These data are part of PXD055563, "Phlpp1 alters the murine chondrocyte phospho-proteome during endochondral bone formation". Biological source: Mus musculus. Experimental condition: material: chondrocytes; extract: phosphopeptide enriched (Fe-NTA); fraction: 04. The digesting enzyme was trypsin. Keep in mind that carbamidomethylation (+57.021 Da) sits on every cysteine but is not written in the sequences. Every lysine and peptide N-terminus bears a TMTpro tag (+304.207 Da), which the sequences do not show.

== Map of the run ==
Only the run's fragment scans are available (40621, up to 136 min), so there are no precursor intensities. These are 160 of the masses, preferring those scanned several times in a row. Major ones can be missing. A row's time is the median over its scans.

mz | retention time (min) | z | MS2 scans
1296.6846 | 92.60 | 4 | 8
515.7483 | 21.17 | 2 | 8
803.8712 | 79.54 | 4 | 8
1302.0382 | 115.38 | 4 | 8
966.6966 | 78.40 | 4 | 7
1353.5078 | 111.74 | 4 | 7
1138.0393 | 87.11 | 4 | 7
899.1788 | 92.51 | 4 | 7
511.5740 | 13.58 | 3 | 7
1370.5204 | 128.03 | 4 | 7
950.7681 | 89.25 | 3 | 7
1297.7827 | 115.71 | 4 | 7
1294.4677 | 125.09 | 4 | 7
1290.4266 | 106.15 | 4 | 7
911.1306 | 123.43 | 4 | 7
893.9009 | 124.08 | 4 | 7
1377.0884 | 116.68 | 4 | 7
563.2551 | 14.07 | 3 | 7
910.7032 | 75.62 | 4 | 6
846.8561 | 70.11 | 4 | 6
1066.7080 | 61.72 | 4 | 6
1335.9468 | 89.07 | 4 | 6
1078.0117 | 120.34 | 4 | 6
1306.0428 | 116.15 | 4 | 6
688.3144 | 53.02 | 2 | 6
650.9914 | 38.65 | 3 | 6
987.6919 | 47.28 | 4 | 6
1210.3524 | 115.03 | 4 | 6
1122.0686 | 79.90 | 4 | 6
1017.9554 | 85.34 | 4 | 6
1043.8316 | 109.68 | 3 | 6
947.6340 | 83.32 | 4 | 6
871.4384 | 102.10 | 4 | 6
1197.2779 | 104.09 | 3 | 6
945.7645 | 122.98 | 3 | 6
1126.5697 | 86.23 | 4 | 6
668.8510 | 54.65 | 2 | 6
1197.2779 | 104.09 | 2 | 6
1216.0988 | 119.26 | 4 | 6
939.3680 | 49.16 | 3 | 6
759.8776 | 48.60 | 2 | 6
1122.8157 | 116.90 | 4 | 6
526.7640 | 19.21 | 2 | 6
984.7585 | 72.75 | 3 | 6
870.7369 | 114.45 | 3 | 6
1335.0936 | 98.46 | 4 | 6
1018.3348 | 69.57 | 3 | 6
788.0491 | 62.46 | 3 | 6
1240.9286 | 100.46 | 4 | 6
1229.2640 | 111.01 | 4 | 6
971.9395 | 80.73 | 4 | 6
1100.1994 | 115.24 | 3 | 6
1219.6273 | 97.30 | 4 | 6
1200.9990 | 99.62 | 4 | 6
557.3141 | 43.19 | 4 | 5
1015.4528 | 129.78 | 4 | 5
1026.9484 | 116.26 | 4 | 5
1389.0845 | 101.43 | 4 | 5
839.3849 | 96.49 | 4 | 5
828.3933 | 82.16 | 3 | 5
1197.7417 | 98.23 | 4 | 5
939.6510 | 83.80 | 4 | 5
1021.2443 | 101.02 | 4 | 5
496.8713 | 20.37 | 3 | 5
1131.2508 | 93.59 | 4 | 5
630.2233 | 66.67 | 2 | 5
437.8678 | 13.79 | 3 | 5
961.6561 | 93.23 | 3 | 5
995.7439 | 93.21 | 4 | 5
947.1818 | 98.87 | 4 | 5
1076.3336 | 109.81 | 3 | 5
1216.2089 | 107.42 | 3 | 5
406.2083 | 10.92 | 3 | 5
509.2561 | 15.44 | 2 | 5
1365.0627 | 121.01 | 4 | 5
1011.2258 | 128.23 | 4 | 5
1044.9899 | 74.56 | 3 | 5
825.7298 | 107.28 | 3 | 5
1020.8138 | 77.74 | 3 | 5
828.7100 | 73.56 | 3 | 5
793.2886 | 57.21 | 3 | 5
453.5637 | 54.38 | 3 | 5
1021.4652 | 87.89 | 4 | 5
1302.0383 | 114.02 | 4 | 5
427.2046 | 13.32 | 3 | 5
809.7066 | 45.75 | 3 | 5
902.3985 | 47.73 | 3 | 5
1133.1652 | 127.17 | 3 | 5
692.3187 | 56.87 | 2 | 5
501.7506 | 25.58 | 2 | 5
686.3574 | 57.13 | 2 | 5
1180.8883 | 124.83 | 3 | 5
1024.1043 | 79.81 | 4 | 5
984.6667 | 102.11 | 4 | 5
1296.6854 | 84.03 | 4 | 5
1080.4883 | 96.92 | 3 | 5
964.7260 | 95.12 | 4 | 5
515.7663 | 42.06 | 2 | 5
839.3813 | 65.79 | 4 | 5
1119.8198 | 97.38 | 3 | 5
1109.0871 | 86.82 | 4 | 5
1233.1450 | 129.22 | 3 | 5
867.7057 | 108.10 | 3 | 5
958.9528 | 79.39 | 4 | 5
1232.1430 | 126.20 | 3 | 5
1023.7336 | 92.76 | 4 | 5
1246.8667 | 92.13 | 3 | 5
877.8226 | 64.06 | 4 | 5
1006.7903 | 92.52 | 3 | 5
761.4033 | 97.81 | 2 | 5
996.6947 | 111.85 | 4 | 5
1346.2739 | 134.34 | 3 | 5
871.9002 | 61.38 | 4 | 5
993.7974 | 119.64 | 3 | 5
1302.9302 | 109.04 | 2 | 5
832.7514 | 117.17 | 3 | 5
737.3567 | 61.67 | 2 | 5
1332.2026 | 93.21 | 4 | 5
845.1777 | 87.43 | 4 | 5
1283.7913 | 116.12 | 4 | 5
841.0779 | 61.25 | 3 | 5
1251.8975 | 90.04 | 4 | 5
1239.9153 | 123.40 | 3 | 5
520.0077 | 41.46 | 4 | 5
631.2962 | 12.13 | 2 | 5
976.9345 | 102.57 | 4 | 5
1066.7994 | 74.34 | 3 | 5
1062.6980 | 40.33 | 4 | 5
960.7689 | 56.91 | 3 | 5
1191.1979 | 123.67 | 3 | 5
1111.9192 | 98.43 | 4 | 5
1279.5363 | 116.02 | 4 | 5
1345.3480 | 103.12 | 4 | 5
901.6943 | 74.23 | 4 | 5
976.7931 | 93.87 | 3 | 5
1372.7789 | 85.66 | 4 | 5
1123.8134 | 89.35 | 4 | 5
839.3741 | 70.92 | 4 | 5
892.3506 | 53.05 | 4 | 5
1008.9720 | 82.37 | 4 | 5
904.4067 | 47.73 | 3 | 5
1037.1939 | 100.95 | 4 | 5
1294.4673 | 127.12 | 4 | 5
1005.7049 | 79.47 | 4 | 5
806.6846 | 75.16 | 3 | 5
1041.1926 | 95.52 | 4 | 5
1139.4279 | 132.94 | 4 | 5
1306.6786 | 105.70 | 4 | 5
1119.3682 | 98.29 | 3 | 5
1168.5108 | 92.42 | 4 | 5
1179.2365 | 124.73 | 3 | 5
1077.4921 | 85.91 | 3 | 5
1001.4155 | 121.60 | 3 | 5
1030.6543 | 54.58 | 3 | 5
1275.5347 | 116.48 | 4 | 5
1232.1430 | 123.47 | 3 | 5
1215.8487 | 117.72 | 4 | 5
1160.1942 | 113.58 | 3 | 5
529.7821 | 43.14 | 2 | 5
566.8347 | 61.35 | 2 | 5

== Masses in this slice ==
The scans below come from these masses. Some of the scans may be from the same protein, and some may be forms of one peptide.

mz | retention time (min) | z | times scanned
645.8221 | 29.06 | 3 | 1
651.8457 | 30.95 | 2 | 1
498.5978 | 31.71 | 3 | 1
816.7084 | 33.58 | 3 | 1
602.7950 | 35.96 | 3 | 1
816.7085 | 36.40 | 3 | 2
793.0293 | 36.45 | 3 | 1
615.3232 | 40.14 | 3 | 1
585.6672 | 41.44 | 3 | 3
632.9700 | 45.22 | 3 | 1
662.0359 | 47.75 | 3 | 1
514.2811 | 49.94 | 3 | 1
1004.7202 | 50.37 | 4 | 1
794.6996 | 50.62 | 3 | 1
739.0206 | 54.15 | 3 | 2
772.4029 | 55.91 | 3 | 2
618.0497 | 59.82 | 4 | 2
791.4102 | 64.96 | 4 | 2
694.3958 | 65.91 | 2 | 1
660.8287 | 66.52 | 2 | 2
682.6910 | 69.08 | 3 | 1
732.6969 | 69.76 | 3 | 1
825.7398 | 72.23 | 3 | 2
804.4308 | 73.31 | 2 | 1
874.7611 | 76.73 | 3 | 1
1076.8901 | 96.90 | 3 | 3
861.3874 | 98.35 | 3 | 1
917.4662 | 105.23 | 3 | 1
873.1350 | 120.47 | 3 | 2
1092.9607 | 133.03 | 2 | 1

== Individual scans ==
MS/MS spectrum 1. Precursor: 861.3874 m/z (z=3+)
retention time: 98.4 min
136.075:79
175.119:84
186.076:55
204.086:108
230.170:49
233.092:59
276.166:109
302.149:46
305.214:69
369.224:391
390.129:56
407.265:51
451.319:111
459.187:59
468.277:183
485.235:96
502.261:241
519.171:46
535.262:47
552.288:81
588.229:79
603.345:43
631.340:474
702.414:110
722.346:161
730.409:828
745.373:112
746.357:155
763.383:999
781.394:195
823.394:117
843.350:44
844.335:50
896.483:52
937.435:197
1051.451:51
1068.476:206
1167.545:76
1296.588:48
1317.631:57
Annotated peaks: 175.119 y1 +R, 276.166 y2 +T, 502.261 y4 +PE, 722.346 y6 +GY, 823.394 y7 +T, 937.435 y8 +N, 1068.476 y9 +M, 1167.545 y10 +V, 1296.588 y11 +E, 468.277 b1 +Y, 631.340 b2 +Y, 730.409 b3 +V, 485.235 y4-NH3, 1051.451 y9-NH3, 896.483 b5-H3PO4, 1317.631 b8-H3PO4, 603.345 a2, 702.414 a3, 136.075 Y immonium, 305.214 intact tag
Proposed peptide: YYVPS[Phospho]YEEVMNTGYPETR
Probability correct: 95%
Lower-ranked matches: none
Source protein: Transmembrane protein 51 (Tmem51, Q99LG1)

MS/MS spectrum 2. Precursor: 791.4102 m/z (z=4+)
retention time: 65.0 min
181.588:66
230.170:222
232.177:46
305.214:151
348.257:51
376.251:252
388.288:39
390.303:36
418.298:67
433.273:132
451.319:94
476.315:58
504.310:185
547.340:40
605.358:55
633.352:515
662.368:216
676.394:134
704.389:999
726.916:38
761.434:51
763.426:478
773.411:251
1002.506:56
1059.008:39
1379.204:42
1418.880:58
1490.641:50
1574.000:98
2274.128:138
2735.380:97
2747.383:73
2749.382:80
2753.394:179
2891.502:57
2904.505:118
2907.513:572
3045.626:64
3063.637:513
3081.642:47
Annotated peaks: 451.319 y1 +K, 418.298 b1 +I, 547.340 b2 +E, 662.368 b3 +D, 761.434 b4 +V, 1002.506 b7-H3PO4, 1490.641 b11-H3PO4, 390.303 a1, 305.214 intact tag
Proposed peptide: IEDVGS[Phospho]DEEDDSGKDKK
Probability correct: 80%
Lower-ranked matches: IEDVGSDEEDDS[Phospho]GKDKK - 10%
Positional isomers that this scan does not fully resolve.
Source protein: Heat shock protein HSP 90-beta (Hsp90ab1, P11499)

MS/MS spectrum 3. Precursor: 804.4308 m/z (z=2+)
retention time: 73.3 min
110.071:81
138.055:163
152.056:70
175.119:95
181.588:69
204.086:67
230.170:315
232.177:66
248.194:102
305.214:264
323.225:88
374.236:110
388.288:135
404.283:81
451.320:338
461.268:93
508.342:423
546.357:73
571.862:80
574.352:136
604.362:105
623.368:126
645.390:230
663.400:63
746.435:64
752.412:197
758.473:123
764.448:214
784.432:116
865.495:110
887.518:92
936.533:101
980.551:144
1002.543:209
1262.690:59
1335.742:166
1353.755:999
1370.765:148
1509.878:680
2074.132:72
Annotated peaks: 451.320 y1 +K, 508.342 y2 +G, 623.368 y3 +D, 752.412 y4 +E, 865.495 y5 +I, 936.533 y6 +A, 461.268 b2-H3PO4, 574.352 b3-H3PO4, 645.390 b4-H3PO4, 758.473 b5-H3PO4, 887.518 b6-H3PO4, 1002.543 b7-H3PO4, 305.214 intact tag
Proposed peptide: S[Phospho]SLAIEDGK
Probability correct: 80%
Lower-ranked matches: SS[Phospho]LAIEDGK - 15%
Positional isomers that this scan does not fully resolve.
Source protein: Pleckstrin homology domain-containing family G member 3 (Plekhg3, Q4VAC9)

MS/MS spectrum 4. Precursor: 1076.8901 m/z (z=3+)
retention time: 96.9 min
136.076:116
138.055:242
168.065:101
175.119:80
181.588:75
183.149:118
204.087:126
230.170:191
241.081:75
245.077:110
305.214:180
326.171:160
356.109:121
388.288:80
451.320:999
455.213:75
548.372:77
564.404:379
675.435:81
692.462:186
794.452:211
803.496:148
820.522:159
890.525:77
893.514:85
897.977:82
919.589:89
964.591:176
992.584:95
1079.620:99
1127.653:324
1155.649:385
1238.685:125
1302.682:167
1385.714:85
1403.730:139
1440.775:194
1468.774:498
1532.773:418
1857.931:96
Annotated peaks: 451.320 y1 +K, 564.404 y2 +L, 692.462 y3 +Q, 820.522 y4 +Q, 919.589 y5 +V, 1079.620 y6 +C, 794.452 b4, 893.514 b5 +V, 992.584 b6 +V, 1155.649 b7 +Y, 1302.682 b8 +M[Oxidation], 1403.730 b9 +T, 1532.773 b10 +E, 1857.931 b13 +PID, 675.435 y3-NH3, 803.496 y4-NH3, 1238.685 b8-CH4SO, 1385.714 b9-H2O, 1468.774 b10-CH4SO, 964.591 a6, 1127.653 a7, 245.077 int DE, 326.171 int PID, 455.213 int EPID, 136.076 Y immonium, 305.214 intact tag
Proposed peptide: RGFEVVYM[Oxidation]TEPIDEYCVQQLK
Probability correct: 99%
Lower-ranked matches: none
Source protein: Heat shock protein HSP 90-beta (Hsp90ab1, P11499)

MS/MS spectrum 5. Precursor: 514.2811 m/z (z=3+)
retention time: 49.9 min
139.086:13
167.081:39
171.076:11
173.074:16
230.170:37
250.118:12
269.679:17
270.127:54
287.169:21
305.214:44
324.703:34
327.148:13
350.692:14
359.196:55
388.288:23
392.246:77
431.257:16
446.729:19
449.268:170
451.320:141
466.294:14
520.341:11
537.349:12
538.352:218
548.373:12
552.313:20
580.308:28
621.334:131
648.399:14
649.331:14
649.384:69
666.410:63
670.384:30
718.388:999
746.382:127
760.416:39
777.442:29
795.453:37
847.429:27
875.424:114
Annotated peaks: 451.320 y1 +K, 538.352 y2 +S, 269.679 y2²⁺, 795.453 y4 +QE, 746.382 b3 +IT[Phospho]F, 520.341 y2-H2O, 649.384 y3-H2O, 777.442 y4-H2O, 648.399 b3-H3PO4, 718.388 a3, 305.214 intact tag
Proposed peptide: IT[Phospho]FQESK
Probability correct: 60%
Lower-ranked matches: IT[Phospho]FEQSK - 30%
The order of two neighbouring residues is in doubt.
Source protein: Omega-amidase NIT2 (Nit2, Q9JHW2), if the peptide is right

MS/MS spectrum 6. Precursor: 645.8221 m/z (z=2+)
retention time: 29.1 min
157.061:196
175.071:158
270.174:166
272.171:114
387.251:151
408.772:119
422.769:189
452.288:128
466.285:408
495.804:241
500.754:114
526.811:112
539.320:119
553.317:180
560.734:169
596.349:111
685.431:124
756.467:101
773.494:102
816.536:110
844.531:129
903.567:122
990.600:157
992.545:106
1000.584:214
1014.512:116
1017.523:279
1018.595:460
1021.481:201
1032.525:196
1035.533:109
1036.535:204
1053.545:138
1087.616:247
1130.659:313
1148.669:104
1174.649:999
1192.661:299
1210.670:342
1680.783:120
Annotated peaks: 773.494 b5, 387.251 b5²⁺, 844.531 b6 +A, 422.769 b6²⁺, 466.285 b7²⁺ +S, 1018.595 b8 +S, 553.317 b9²⁺ +S, 175.071 y2-H3PO4, 685.431 b4-NH3, 756.467 b5-NH3, 1000.584 b8-H2O, 1087.616 b9-H2O, 816.536 a6, 990.600 a8
Proposed peptide: RAAVAASSSS[Phospho]
Probability correct: 70%
Lower-ranked matches: RAAVAASSS[Phospho]S - 25%
Positional isomers that this scan does not fully resolve.
Source protein: Large ribosomal subunit protein eL37 (Rpl37, Q9D823)

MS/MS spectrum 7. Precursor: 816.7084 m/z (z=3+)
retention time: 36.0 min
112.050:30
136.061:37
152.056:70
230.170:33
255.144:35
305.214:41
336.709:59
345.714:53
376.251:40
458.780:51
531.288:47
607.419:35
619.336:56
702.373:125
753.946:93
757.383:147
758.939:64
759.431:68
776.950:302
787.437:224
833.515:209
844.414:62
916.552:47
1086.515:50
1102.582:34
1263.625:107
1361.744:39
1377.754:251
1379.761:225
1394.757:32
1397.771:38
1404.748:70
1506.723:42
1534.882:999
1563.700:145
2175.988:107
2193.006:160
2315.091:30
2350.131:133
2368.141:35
Annotated peaks: 531.288 y5, 757.383 y7 +PE, 844.414 y8 +S, 1086.515 y10 +NQ, 1563.700 y14, 255.144 y2-NH3, 336.709 b4-H3PO4²⁺, 787.437 b5-H3PO4, 1506.723 b11-H3PO4, 305.214 intact tag
Proposed peptide: RAAS[Phospho]DGQYENQSPEATSPR
Probability correct: 90%
Lower-ranked matches: none
Source protein: Tensin-1 (Tns1, E9Q0S6)

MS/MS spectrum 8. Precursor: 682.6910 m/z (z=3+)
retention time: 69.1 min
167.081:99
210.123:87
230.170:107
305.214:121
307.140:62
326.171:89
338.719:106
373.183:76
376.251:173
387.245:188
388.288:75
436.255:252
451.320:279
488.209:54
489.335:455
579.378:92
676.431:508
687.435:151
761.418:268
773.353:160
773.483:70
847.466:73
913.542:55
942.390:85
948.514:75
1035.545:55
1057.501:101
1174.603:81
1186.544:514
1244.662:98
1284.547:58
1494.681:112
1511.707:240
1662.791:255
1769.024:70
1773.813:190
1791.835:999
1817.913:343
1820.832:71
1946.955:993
Annotated peaks: 451.320 y1 +K, 579.378 y2 +Q, 676.431 y3 +P, 338.719 y3²⁺, 773.483 y4 +P, 387.245 y4²⁺, 376.251 b1 +A, 489.335 b2 +L, 687.435 b4 +PT, 847.466 b5 +C, 948.514 b6 +T, 1035.545 b7 +S, 913.542 y6-H3PO4, 305.214 intact tag
Proposed peptide: ALPTCTSAS[Phospho]PPQK
Probability correct: 98%
Lower-ranked matches: none
Source protein: Cellular tumor antigen p53 (Tp53, P02340)

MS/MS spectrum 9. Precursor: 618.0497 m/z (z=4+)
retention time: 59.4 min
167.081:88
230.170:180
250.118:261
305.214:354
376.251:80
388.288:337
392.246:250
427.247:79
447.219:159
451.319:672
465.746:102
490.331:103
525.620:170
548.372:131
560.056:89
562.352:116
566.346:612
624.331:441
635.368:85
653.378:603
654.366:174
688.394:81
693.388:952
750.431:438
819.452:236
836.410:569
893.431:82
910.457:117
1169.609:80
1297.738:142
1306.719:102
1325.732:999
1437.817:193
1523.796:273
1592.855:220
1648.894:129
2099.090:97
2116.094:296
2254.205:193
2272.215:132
Annotated peaks: 451.319 y1 +K, 566.346 y2 +D, 653.378 y3 +S, 750.431 y4 +P, 392.246 b1 +S, 635.368 y3-H2O, 819.452 y5-H3PO4, 1437.817 y8-H3PO4, 624.331 b3-H3PO4, 836.410 b5-H3PO4, 893.431 b6-H3PO4, 1325.732 b7-H3PO4, 490.331 int GK, 562.352 int KE, 305.214 intact tag
Proposed peptide: SYS[Phospho]PDGKES[Phospho]PSDK
Probability correct: 99%
Lower-ranked matches: none
Source protein: Matrin-3 (Matr3, Q8K310)

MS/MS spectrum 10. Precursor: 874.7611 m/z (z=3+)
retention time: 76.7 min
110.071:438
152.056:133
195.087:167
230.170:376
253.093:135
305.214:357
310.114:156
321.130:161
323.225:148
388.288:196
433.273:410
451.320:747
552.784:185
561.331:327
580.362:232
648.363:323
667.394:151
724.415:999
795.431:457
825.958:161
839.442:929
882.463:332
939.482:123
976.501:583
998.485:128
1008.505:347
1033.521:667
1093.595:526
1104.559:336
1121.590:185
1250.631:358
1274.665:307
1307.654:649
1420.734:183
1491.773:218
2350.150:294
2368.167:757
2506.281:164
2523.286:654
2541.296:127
Annotated peaks: 451.320 y1 +K, 580.362 y2 +E, 667.394 y3 +S, 724.415 y4 +G, 839.442 y5 +D, 976.501 y6 +H, 1033.521 y7 +G, 1104.559 y8 +A, 552.784 y8²⁺, 1274.665 y10 +GL, 433.273 b1 +Q, 561.331 b2 +Q, 648.363 b3 +S, 795.431 b4 +F, 882.463 b5 +S, 939.482 b6 +G, 1008.505 b7-H3PO4, 1121.590 b8-H3PO4, 1250.631 b9-H3PO4, 1307.654 b10-H3PO4, 1420.734 b11-H3PO4, 1491.773 b12-H3PO4, 195.087 int GH, 253.093 int HD, 310.114 int GHD, 110.071 H immonium, 305.214 intact tag
Proposed peptide: QQSFSGS[Phospho]LEGLAGHDGSEK
Probability correct: 99%
Lower-ranked matches: none
Source protein: Pleckstrin homology domain-containing family G member 3 (Plekhg3, Q4VAC9)

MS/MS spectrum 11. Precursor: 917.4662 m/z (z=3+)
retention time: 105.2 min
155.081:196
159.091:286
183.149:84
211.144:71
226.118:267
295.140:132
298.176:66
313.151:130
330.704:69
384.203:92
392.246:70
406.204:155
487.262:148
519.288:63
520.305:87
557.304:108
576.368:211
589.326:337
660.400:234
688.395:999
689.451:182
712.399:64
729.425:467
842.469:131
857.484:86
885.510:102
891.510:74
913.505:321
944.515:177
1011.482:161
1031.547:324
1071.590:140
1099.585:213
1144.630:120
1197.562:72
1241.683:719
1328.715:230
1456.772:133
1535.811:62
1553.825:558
Annotated peaks: 406.204 y4, 519.288 y5 +L, 729.425 y7 +PL, 857.484 y8 +Q, 944.515 y9 +S, 1031.547 y10 +S, 1144.630 y11 +L, 1241.683 y12 +P, 1328.715 y13 +S, 1456.772 y15 +GA, 1553.825 y16 +P, 392.246 b1 +S, 520.305 b2 +Q, 1011.482 b7, 1197.562 b8 +W, 712.399 y7-NH3, 1535.811 y16-H2O, 589.326 b3-H3PO4, 688.395 b4-H3PO4, 842.469 b6-H3PO4, 913.505 b7-H3PO4, 1099.585 b8-H3PO4, 155.081 int PG, 183.149 int PL-CO, 211.144 int PL, 226.118 int QP, 295.140 int SQP-H2O, 298.176 int SPL, 313.151 int SQP, 159.091 W immonium
Proposed peptide: SQS[Phospho]VPGAWPGASPLSSQPLLGSSR
Probability correct: 99%
Lower-ranked matches: none
Source protein: Tensin-1 (Tns1, E9Q0S6)

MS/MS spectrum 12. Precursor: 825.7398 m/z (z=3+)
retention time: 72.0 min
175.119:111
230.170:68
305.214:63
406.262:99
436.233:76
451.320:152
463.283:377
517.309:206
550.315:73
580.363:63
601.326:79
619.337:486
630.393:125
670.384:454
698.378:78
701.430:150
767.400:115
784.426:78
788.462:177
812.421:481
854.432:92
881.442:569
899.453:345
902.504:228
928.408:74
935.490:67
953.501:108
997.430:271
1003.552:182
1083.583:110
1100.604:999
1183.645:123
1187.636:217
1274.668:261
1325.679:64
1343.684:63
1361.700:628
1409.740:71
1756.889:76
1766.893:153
Annotated peaks: 175.119 y1 +R, 517.309 y4 +TQL, 630.393 y5 +I, 701.430 y6 +A, 788.462 y7 +S, 902.504 y8 +N, 1003.552 y9 +T, 1100.604 y10 +P, 1187.636 y11 +S, 1274.668 y12 +S, 1361.700 y13 +S, 406.262 b1 +T, 463.283 b2 +G, 550.315 b3 +S, 928.408 b6 +S[Phospho]PN, 1083.583 y10-NH3, 1343.684 y13-H2O, 619.337 b4-H3PO4, 997.430 b7-H2O, 305.214 intact tag
Proposed peptide: TGSS[Phospho]PNSVSSSPTNSAITQLR
Probability correct: 98%
Lower-ranked matches: none
Source protein: Zinc finger E-box-binding homeobox 2 (Zeb2, Q9R0G7)

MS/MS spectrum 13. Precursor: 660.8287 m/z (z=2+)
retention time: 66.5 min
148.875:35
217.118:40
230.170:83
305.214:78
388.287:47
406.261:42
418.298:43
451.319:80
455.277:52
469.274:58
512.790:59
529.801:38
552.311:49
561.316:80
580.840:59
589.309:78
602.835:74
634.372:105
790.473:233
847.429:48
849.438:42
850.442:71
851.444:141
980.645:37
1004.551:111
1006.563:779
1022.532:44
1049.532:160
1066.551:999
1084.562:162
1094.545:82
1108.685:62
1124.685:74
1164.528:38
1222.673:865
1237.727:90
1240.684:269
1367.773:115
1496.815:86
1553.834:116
Annotated peaks: 217.118 y2 +PT, 406.261 b1 +T, 634.372 b3 +ID, 790.473 b4 +R, 469.274 b5²⁺ +F, 589.309 y5-H3PO4, 1006.563 b6-H3PO4, 552.311 b7-H3PO4²⁺, 305.214 intact tag
Proposed peptide: TIDRFS[Phospho]PT
Probability correct: 80%
Lower-ranked matches: TIDRFSPT[Phospho] - 20%
Positional isomers that this scan does not fully resolve.
Source protein: Hypermethylated in cancer 1 protein (Hic1, Q9R1Y5)

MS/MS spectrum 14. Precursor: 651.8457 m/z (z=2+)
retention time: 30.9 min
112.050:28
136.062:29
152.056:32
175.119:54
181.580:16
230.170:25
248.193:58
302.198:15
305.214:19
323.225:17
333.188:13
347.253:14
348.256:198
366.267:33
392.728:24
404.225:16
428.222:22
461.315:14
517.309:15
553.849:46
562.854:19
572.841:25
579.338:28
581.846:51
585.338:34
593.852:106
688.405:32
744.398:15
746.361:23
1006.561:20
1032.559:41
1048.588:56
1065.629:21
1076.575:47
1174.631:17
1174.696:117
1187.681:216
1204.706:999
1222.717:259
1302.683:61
Annotated peaks: 175.119 y1 +R, 333.188 y3 +AS, 404.225 y4 +A, 517.309 y5 +I, 461.315 b1 +R, 744.398 y8-H3PO4, 688.405 b4-H3PO4, 1302.683 precursor, 305.214 intact tag
Proposed peptide: RASS[Phospho]IAASR
Probability correct: 55%
Lower-ranked matches: RAS[Phospho]SIAASR - 35%
Positional isomers that this scan does not fully resolve.
Source protein: Tetratricopeptide repeat protein 7A (Ttc7a, Q8BGB2)

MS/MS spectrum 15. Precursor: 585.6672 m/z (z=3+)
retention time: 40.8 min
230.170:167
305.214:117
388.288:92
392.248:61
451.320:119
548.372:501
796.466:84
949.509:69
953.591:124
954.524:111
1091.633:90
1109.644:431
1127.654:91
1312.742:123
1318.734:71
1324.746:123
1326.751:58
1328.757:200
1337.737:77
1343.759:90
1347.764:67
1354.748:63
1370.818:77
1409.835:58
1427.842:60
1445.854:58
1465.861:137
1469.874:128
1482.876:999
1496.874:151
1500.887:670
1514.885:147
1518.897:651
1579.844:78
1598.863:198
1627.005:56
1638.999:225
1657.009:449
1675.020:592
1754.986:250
Annotated peaks: 451.320 y1 +K, 548.372 y2 +P, 392.248 b1 +S, 953.591 b3 +KE, 1109.644 b5-H3PO4, 1754.986 precursor, 305.214 intact tag
Proposed peptide: SKESS[Phospho]PK
Probability correct: 75%
Lower-ranked matches: SKES[Phospho]SPK - 20%
Positional isomers that this scan does not fully resolve.
Source protein: Methyl-CpG-binding protein 2 (Mecp2, Q9Z2D6)

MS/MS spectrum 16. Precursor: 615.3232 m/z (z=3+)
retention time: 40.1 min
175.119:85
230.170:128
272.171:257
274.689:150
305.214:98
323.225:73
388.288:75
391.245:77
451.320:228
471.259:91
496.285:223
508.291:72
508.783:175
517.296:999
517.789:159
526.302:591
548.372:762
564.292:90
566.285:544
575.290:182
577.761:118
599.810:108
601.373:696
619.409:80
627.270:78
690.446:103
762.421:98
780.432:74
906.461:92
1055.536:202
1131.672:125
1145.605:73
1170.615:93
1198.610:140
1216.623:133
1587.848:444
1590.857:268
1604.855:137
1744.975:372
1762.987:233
Annotated peaks: 451.320 y1 +K, 548.372 y2 +P, 274.689 y2²⁺, 619.409 y3 +A, 690.446 y4 +A, 1145.605 y8, 577.761 b7²⁺, 601.373 b3-H3PO4, 471.259 b6-H3PO4²⁺, 564.292 b8-H3PO4²⁺, 1198.610 b9-H3PO4, 599.810 b9-H3PO4²⁺, 305.214 intact tag
Proposed peptide: RAS[Phospho]PQDDAAPK
Probability correct: 99%
Lower-ranked matches: none
Source protein: Peroxynitrite isomerase THAP4 (Thap4, Q6P3Z3)

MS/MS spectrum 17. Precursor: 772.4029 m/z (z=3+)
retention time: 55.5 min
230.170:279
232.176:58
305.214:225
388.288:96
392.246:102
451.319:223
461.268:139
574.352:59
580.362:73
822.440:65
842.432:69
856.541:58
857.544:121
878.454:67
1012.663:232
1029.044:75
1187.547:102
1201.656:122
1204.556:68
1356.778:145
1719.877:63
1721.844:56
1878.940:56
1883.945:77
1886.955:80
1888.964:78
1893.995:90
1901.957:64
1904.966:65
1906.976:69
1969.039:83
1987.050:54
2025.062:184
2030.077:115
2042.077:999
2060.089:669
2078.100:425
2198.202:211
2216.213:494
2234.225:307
Annotated peaks: 451.319 y1 +K, 580.362 y2 +E, 1012.663 y3 +K, 822.440 y9²⁺, 392.246 b1 +S, 461.268 b2-H3PO4, 574.352 b3-H3PO4, 305.214 intact tag
Proposed peptide: SS[Phospho]LGNDETDKEK
Probability correct: 65%
Lower-ranked matches: SSLGNDET[Phospho]DKEK - 20%
Positional isomers that this scan does not fully resolve.
Source protein: Protein cordon-bleu (Cobl, Q5NBX1)

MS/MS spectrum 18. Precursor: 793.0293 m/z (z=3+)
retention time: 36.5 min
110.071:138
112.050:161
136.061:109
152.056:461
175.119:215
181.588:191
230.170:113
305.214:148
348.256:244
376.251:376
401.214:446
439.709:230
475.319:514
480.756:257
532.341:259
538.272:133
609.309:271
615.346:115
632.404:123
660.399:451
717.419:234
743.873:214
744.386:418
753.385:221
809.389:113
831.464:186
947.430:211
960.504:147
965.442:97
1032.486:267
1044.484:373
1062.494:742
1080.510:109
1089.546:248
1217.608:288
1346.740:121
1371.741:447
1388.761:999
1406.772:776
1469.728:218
Annotated peaks: 175.119 y1 +R, 401.214 y3 +PE, 538.272 y4 +H, 609.309 y5 +A, 809.389 y7 +AE, 376.251 b1 +A, 475.319 b2 +V, 532.341 b3 +G, 660.399 b4 +Q, 717.419 b5 +G, 831.464 b6 +N, 960.504 b7 +E, 1089.546 b8 +E, 1217.608 b9 +Q, 439.709 y8-H3PO4²⁺, 965.442 y9-H3PO4, 1062.494 y10-H3PO4, 348.256 a1, 632.404 a4, 110.071 H immonium, 305.214 intact tag
Proposed peptide: AVGQGNEEQPSS[Phospho]AEAHPER
Probability correct: 90%
Lower-ranked matches: AVGQGNEEQPS[Phospho]SAEAHPER - 10%
Positional isomers that this scan does not fully resolve.
Source protein: DBF4-type zinc finger-containing protein 2 homolog (Zdbf2, Q5SS00)

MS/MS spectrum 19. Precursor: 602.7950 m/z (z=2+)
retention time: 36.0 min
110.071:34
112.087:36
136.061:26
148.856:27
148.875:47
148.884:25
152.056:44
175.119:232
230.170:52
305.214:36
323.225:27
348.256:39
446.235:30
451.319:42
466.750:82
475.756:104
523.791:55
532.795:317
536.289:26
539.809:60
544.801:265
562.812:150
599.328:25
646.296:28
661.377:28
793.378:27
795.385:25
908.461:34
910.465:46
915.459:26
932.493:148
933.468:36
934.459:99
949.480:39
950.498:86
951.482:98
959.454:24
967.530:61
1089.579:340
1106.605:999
Annotated peaks: 175.119 y1 +R, 446.235 y4 +VGD, 915.459 b5, 646.296 y6-H3PO4, 661.377 b3-H3PO4, 932.493 b6-H3PO4, 466.750 b6-H3PO4²⁺, 112.087 R-NH3 immonium, 305.214 intact tag
Proposed peptide: RMS[Phospho]VGDR
Probability correct: 90%
Lower-ranked matches: none
Source protein: Tensin-1 (Tns1, E9Q0S6)

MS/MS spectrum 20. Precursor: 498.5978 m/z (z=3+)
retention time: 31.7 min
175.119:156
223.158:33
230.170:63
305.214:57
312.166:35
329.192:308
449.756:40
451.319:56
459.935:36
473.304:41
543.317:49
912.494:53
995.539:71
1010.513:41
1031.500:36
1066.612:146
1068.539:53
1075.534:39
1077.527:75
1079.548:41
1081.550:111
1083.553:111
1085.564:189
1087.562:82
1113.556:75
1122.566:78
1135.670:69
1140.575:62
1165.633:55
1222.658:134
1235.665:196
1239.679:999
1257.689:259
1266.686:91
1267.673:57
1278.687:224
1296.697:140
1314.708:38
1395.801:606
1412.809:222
Annotated peaks: 175.119 y1 +R, 329.192 y3 +PG, 312.166 y3-NH3, 305.214 intact tag
Proposed peptide: TCKS[Phospho]PGR
Probability correct: 25%
Lower-ranked matches: T[Phospho]CKSPGR - 5%; something else - 70%
Positional isomers that this scan does not fully resolve.
Source protein: Methyl-CpG-binding protein 2 (Mecp2, Q9Z2D6), if the peptide is right

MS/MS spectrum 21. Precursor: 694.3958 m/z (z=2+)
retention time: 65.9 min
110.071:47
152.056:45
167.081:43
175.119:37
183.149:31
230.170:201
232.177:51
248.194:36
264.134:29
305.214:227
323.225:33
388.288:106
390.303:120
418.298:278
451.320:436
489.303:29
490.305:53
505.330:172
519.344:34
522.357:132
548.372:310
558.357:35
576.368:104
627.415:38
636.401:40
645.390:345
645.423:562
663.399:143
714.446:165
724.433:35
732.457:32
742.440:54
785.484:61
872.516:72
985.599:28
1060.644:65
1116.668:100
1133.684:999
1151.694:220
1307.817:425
Annotated peaks: 451.320 y1 +K, 548.372 y2 +P, 645.423 y3 +P, 418.298 b1 +L, 505.330 b2 +S, 576.368 b3 +A, 627.415 y3-H2O, 714.446 y4-H3PO4, 785.484 y5-H3PO4, 872.516 y6-H3PO4, 558.357 b3-H2O, 645.390 b4-H3PO4, 742.440 b5-H3PO4, 390.303 a1, 305.214 intact tag
Proposed peptide: LSAS[Phospho]PPK
Probability correct: 99%
Lower-ranked matches: none
Source protein: Ubiquitin carboxyl-terminal hydrolase 33 (Usp33, Q8R5K2)

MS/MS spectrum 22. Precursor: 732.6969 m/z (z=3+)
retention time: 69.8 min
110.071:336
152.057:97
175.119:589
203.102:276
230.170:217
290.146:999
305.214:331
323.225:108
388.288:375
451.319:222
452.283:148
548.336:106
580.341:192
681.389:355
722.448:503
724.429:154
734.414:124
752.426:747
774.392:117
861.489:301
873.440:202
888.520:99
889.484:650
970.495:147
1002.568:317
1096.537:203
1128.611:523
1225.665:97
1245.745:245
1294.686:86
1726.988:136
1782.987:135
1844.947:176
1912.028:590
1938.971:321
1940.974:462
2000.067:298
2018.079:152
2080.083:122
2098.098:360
Annotated peaks: 175.119 y1 +R, 110.071 H immonium, 305.214 intact tag
Proposed peptide: MERHPAS[Phospho]ASSRQELGR
Probability correct: 30%
Lower-ranked matches: M[Oxidation]PRGGS[Phospho]LESDGCPK as its M+1 isotope - 10%; M[Oxidation]PRGGSLES[Phospho]DGCPK as its M+1 isotope - 5%; something else - 55%

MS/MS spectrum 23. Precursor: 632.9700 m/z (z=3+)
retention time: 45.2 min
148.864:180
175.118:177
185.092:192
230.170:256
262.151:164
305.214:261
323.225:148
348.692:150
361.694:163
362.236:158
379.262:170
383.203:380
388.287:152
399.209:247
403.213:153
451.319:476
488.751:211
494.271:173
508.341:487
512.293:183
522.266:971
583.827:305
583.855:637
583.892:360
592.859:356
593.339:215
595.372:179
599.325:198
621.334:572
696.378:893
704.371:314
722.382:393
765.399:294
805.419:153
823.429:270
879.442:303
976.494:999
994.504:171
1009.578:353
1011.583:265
Annotated peaks: 175.118 y1 +R, 262.151 y2 +S, 399.209 y3 +H, 512.293 y4 +L, 599.325 y5 +S, 696.378 y6 +P, 348.692 y6²⁺, 362.236 b1 +G, 522.266 b2 +C, 621.334 b3 +V, 722.382 b4 +T, 823.429 b5 +T, 765.399 y7-H3PO4, 383.203 y7-H3PO4²⁺, 879.442 y8-H3PO4, 976.494 y9-H3PO4, 488.751 y9-H3PO4²⁺, 704.371 b4-H2O, 805.419 b5-H2O, 494.271 a2, 593.339 a3, 185.092 int PS, 305.214 intact tag
Proposed peptide: GCVTTPNS[Phospho]PSLHSR
Probability correct: 99%
Lower-ranked matches: none
Source protein: Protein cordon-bleu (Cobl, Q5NBX1)

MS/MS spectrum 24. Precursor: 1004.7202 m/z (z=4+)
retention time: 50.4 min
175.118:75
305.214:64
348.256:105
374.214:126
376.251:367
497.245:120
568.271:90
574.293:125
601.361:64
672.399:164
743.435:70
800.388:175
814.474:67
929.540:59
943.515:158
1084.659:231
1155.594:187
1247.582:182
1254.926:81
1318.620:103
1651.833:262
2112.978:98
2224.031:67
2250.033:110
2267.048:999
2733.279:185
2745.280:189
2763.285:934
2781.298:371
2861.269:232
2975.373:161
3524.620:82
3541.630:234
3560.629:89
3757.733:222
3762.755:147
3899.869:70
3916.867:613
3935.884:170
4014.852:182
Annotated peaks: 175.118 y1 +R, 374.214 y4 +AAG, 574.293 y6 +AE, 800.388 y8 +PE, 1247.582 y13, 1318.620 y14 +A, 2112.978 y21, 2267.048 y23 +PG, 2861.269 y28, 376.251 b1 +A, 601.361 b4 +PAG, 672.399 b5 +A, 743.435 b6 +A, 814.474 b7 +A, 943.515 b8 +E, 1155.594 b10 +PD, 2250.033 y23-NH3, 2763.285 y28-H3PO4, 2975.373 y30-H3PO4, 1651.833 b15-H3PO4, 348.256 a1, 305.214 intact tag
Proposed peptide: APAGAAAEPDPSRSS[Phospho]PGPGPREEEASGTTTPEAEAAGR
Probability correct: 75%
Lower-ranked matches: APAGAAAEPDPS[Phospho]RSSPGPGPREEEASGTTTPEAEAAGR - 10%; something else - 15%
Positional isomers that this scan does not fully resolve.
Source protein: Zinc finger protein ZFPM1 (Zfpm1, O35615)

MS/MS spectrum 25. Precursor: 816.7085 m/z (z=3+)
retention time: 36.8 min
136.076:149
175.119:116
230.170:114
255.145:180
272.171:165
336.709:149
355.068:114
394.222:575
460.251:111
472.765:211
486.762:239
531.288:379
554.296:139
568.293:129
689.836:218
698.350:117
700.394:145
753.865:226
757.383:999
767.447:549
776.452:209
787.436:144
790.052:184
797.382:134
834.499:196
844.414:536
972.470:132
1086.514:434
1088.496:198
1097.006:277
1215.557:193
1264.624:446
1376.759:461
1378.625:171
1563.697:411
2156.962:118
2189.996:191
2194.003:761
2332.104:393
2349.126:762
Same precursor as scan 7. The peaks in common include scan 7's y5, y7, y8, y10 and y14.
Annotated peaks: 175.119 y1 +R, 272.171 y2 +P, 460.251 y4 +TS, 531.288 y5 +A, 757.383 y7 +PE, 844.414 y8 +S, 972.470 y9 +Q, 1086.514 y10 +N, 1215.557 y11 +E, 1378.625 y12 +Y, 1563.697 y14 +GQ, 255.145 y2-NH3, 336.709 b4-H3PO4²⁺, 787.436 b5-H3PO4, 394.222 b5-H3PO4²⁺, 486.762 b7-H3PO4²⁺, 568.293 b8-H3PO4²⁺, 1264.624 b9-H3PO4, 689.836 b10-H3PO4²⁺, 753.865 b11-H3PO4²⁺, 797.382 b12-H3PO4²⁺, 136.076 Y immonium
Proposed peptide: RAAS[Phospho]DGQYENQSPEATSPR
Probability correct: 99%
Lower-ranked matches: none
Source protein: Tensin-1 (Tns1, E9Q0S6)

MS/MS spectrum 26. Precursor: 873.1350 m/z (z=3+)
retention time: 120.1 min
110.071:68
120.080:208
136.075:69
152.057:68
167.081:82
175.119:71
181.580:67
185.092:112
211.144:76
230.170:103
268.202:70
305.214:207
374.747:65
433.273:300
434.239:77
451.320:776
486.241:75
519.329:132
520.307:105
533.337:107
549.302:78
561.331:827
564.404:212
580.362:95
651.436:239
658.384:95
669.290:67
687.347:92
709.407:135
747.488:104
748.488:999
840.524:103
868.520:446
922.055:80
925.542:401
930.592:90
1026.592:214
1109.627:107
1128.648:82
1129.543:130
Annotated peaks: 451.320 y1 +K, 564.404 y2 +L, 651.436 y3 +S, 748.488 y4 +P, 374.747 y4²⁺, 433.273 b1 +Q, 561.331 b2 +Q, 658.384 b3 +P, 868.520 b5 +PL, 925.542 b6 +G, 1109.627 b8 +PS, 930.592 y6-H3PO4, 533.337 a2, 840.524 a5, 167.081 int PS-H2O, 185.092 int PS, 211.144 int PL, 549.302 int PPLGPS, 305.214 intact tag
Proposed peptide: QQPPLGPSSS[Phospho]LLS[Phospho]LPSLK
Probability correct: 50%
Lower-ranked matches: QQPPLGPSS[Phospho]SLLS[Phospho]LPSLK - 40%; QQPPLGPSS[Phospho]S[Phospho]LLSLPSLK - 5%
Positional isomers that this scan does not fully resolve.
Source protein: TBC1 domain family member 10B (Tbc1d10b, Q8BHL3)

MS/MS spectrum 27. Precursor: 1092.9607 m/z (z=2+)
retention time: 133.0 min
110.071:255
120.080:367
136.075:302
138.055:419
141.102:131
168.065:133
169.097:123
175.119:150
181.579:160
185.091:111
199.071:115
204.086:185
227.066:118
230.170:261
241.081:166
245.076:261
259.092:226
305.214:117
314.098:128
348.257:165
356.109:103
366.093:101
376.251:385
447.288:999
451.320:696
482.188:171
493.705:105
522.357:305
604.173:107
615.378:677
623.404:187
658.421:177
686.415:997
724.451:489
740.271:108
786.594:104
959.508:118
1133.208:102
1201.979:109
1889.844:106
Annotated peaks: -
Proposed peptide: no reliable match

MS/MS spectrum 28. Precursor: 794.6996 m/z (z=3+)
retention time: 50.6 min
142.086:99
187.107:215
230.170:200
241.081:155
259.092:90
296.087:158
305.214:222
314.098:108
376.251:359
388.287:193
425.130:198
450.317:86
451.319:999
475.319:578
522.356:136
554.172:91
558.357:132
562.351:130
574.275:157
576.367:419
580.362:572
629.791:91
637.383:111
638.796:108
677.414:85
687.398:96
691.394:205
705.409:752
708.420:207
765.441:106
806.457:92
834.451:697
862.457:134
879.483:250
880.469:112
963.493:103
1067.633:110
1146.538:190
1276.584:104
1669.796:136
Annotated peaks: 451.319 y1 +K, 580.362 y2 +E, 708.420 y3 +Q, 879.483 y5 +GN, 376.251 b1 +A, 475.319 b2 +V, 576.367 b3 +T, 705.409 b4 +E, 834.451 b5 +E, 963.493 b6 +E, 562.351 y2-H2O, 691.394 y3-NH3, 862.457 y5-NH3, 558.357 b3-H2O, 687.398 b4-H2O, 1276.584 b9-H3PO4, 677.414 a4, 806.457 a5, 241.081 int EE-H2O, 259.092 int EE, 305.214 intact tag
Proposed peptide: AVTEEES[Phospho]DEEGNQEK
Probability correct: 99%
Lower-ranked matches: none
Source protein: Pre-mRNA-splicing factor ISY1 homolog (Isy1, Q69ZQ2)

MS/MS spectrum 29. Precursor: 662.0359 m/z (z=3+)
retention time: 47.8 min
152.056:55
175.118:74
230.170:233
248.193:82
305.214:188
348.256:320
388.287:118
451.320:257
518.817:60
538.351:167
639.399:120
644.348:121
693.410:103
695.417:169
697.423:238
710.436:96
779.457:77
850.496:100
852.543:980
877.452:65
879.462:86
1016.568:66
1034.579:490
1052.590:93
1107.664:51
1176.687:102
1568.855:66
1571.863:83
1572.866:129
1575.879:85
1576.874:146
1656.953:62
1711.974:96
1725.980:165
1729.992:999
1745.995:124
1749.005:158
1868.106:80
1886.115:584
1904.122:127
Annotated peaks: 451.320 y1 +K, 538.351 y2 +S, 639.399 y3 +T, 710.436 y4 +A, 852.543 b2 +KD, 518.817 b4²⁺ +PS, 1107.664 b5 +A, 693.410 y4-NH3, 779.457 y5-H3PO4, 850.496 y6-H3PO4, 1034.579 y8-H3PO4, 1176.687 b6-H3PO4, 305.214 intact tag
Proposed peptide: KDPSAS[Phospho]ATSK
Probability correct: 99%
Lower-ranked matches: none
Source protein: Matrin-3 (Matr3, Q8K310)

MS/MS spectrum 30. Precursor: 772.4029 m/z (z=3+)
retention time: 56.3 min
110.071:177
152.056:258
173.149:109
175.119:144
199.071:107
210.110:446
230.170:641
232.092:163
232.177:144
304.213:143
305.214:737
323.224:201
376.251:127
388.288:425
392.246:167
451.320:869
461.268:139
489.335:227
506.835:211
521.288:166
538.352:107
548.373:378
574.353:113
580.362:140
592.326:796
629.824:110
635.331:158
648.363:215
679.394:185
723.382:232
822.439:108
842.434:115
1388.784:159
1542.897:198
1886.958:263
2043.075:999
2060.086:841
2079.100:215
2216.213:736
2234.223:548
Annotated peaks: 451.320 y1 +K, 580.362 y2 +E, 506.835 y3²⁺ +K, 679.394 y6²⁺ +ETD, 822.439 y9²⁺ +GND, 392.246 b1 +S, 461.268 b2-H3PO4, 574.353 b3-H3PO4, 305.214 intact tag
Proposed peptide: SS[Phospho]LGNDETDKEK
Probability correct: 98%
Lower-ranked matches: none
Source protein: Protein cordon-bleu (Cobl, Q5NBX1)

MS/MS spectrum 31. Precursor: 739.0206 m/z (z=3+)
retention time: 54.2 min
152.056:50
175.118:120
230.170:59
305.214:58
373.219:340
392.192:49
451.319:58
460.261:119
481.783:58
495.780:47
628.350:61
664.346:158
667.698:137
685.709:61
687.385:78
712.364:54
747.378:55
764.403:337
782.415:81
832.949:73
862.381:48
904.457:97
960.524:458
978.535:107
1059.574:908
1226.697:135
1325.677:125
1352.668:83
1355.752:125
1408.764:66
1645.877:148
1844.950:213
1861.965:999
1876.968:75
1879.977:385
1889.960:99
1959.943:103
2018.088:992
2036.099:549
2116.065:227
Annotated peaks: 175.118 y1 +R, 373.219 y3 +PT, 862.381 y8, 664.346 b3 +TEE, 460.261 b5²⁺ +VR, 495.780 b6²⁺ +A, 764.403 y8-H3PO4, 960.524 y10-H3PO4, 1059.574 b7-H3PO4, 628.350 b9-H3PO4²⁺, 305.214 intact tag
Proposed peptide: TEEVRAS[Phospho]PVPGPGT[Phospho]PTR
Probability correct: 95%
Lower-ranked matches: none
Source protein: TBC1 domain family member 10B (Tbc1d10b, Q8BHL3)

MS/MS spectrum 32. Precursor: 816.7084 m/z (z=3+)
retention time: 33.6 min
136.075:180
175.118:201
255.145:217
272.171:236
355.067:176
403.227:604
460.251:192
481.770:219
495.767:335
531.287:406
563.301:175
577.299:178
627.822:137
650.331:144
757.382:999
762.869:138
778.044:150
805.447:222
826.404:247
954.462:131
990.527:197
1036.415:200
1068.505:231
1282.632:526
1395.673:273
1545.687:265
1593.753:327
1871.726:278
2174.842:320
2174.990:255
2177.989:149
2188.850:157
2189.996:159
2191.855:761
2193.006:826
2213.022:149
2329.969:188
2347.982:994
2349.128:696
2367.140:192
The same precursor as scan 25, but 3 min earlier. A modification may sit on another residue here, which would move the fragments between the two sites. Shared peaks include scan 25's y1, y2, y4, y5 and y7.
Annotated peaks: 175.118 y1 +R, 272.171 y2 +P, 460.251 y4 +TS, 531.287 y5 +A, 757.382 y7 +PE, 805.447 b5, 403.227 b5²⁺, 990.527 b7 +GQ, 495.767 b7²⁺, 577.299 b8²⁺ +Y, 1282.632 b9 +E, 762.869 b11²⁺ +NQ, 255.145 y2-NH3, 826.404 y8-H3PO4, 954.462 y9-H3PO4, 1068.505 y10-H3PO4, 1545.687 y14-H3PO4, 1593.753 b12-H3PO4, 136.075 Y immonium
Proposed peptide: RAASDGQYENQS[Phospho]PEATSPR
Probability correct: 99%
Lower-ranked matches: none
Source protein: Tensin-1 (Tns1, E9Q0S6)

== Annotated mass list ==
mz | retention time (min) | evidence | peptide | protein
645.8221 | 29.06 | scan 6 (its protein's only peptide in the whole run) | RAAVAASSSS[Phospho] (site uncertain) | Rpl37 (rests on one peptide)
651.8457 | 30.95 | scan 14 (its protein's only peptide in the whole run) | RASS[Phospho]IAASR (site uncertain) | Ttc7a (rests on one peptide)
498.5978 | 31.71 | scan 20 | TCKS[Phospho]PGR (only a guess) | Mecp2, if the peptide is right
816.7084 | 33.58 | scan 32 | RAASDGQYENQS[Phospho]PEATSPR | Tns1
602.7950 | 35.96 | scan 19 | RMS[Phospho]VGDR | Tns1
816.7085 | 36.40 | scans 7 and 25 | RAAS[Phospho]DGQYENQSPEATSPR | Tns1
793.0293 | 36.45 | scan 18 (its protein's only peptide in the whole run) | AVGQGNEEQPSS[Phospho]AEAHPER (site uncertain) | Zdbf2 (rests on one peptide)
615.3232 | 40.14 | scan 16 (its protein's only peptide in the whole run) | RAS[Phospho]PQDDAAPK | Thap4 (rests on one peptide)
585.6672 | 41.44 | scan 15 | SKESS[Phospho]PK (site uncertain) | Mecp2
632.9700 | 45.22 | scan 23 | GCVTTPNS[Phospho]PSLHSR | Cobl
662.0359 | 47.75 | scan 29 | KDPSAS[Phospho]ATSK | Matr3
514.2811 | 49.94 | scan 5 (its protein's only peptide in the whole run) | IT[Phospho]FQESK (uncertain) | Nit2, if the peptide is right (rests on one peptide)
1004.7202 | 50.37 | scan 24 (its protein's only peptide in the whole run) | APAGAAAEPDPSRSS[Phospho]PGPGPREEEASGTTTPEAEAAGR (site uncertain) | Zfpm1 (rests on one peptide)
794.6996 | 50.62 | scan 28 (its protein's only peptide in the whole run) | AVTEEES[Phospho]DEEGNQEK | Isy1 (rests on one peptide)
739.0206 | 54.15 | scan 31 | TEEVRAS[Phospho]PVPGPGT[Phospho]PTR | Tbc1d10b
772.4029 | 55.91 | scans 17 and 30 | SS[Phospho]LGNDETDKEK | Cobl
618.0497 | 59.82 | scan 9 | SYS[Phospho]PDGKES[Phospho]PSDK | Matr3
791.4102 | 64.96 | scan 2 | IEDVGS[Phospho]DEEDDSGKDKK (site uncertain) | Hsp90ab1
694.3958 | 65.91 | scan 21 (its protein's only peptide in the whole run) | LSAS[Phospho]PPK | Usp33 (rests on one peptide)
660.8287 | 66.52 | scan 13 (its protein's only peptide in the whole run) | TIDRFS[Phospho]PT (site uncertain) | Hic1 (rests on one peptide)
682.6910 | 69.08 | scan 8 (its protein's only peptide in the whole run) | ALPTCTSAS[Phospho]PPQK | Tp53 (rests on one peptide)
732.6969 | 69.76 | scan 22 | MERHPAS[Phospho]ASSRQELGR (only a guess) | -
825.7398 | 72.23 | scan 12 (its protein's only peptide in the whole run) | TGSS[Phospho]PNSVSSSPTNSAITQLR | Zeb2 (rests on one peptide)
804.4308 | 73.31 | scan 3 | S[Phospho]SLAIEDGK (site uncertain) | Plekhg3
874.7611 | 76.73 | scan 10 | QQSFSGS[Phospho]LEGLAGHDGSEK | Plekhg3
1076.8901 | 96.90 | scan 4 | RGFEVVYM[Oxidation]TEPIDEYCVQQLK | Hsp90ab1
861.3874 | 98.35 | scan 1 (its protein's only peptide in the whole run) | YYVPS[Phospho]YEEVMNTGYPETR | Tmem51 (rests on one peptide)
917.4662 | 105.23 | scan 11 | SQS[Phospho]VPGAWPGASPLSSQPLLGSSR | Tns1
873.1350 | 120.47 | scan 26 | QQPPLGPSSS[Phospho]LLS[Phospho]LPSLK (site uncertain) | Tbc1d10b
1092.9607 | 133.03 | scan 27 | unknown | -

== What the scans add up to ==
- Scans 2 and 4: 2 peptides of Heat shock protein HSP 90-beta (Hsp90ab1, P11499). These scans cover residues 250-266 and 506-526 of its 724 residues.
- Scans 3 and 10: 2 peptides of Pleckstrin homology domain-containing family G member 3 (Plekhg3, Q4VAC9). These scans cover residues 544-562 and 736-744 of its 1341 residues.
- Scans 7, 11, 19, 25 and 32: 3 peptides of Tensin-1 (Tns1, E9Q0S6). These scans cover residues 897-920, 1051-1069 and 1545-1551 of its 1888 residues.
- Scans 9 and 29: 2 peptides of Matrin-3 (Matr3, Q8K310). These scans cover residues 596-608 and 701-710 of its 846 residues.
- Scans 17, 23 and 30: 2 peptides of Protein cordon-bleu (Cobl, Q5NBX1). These scans cover residues 234-245 and 287-300 of its 1337 residues.
- Scans 26 and 31: 2 peptides of TBC1 domain family member 10B (Tbc1d10b, Q8BHL3). These scans cover residues 123-139 and 635-652 of its 798 residues.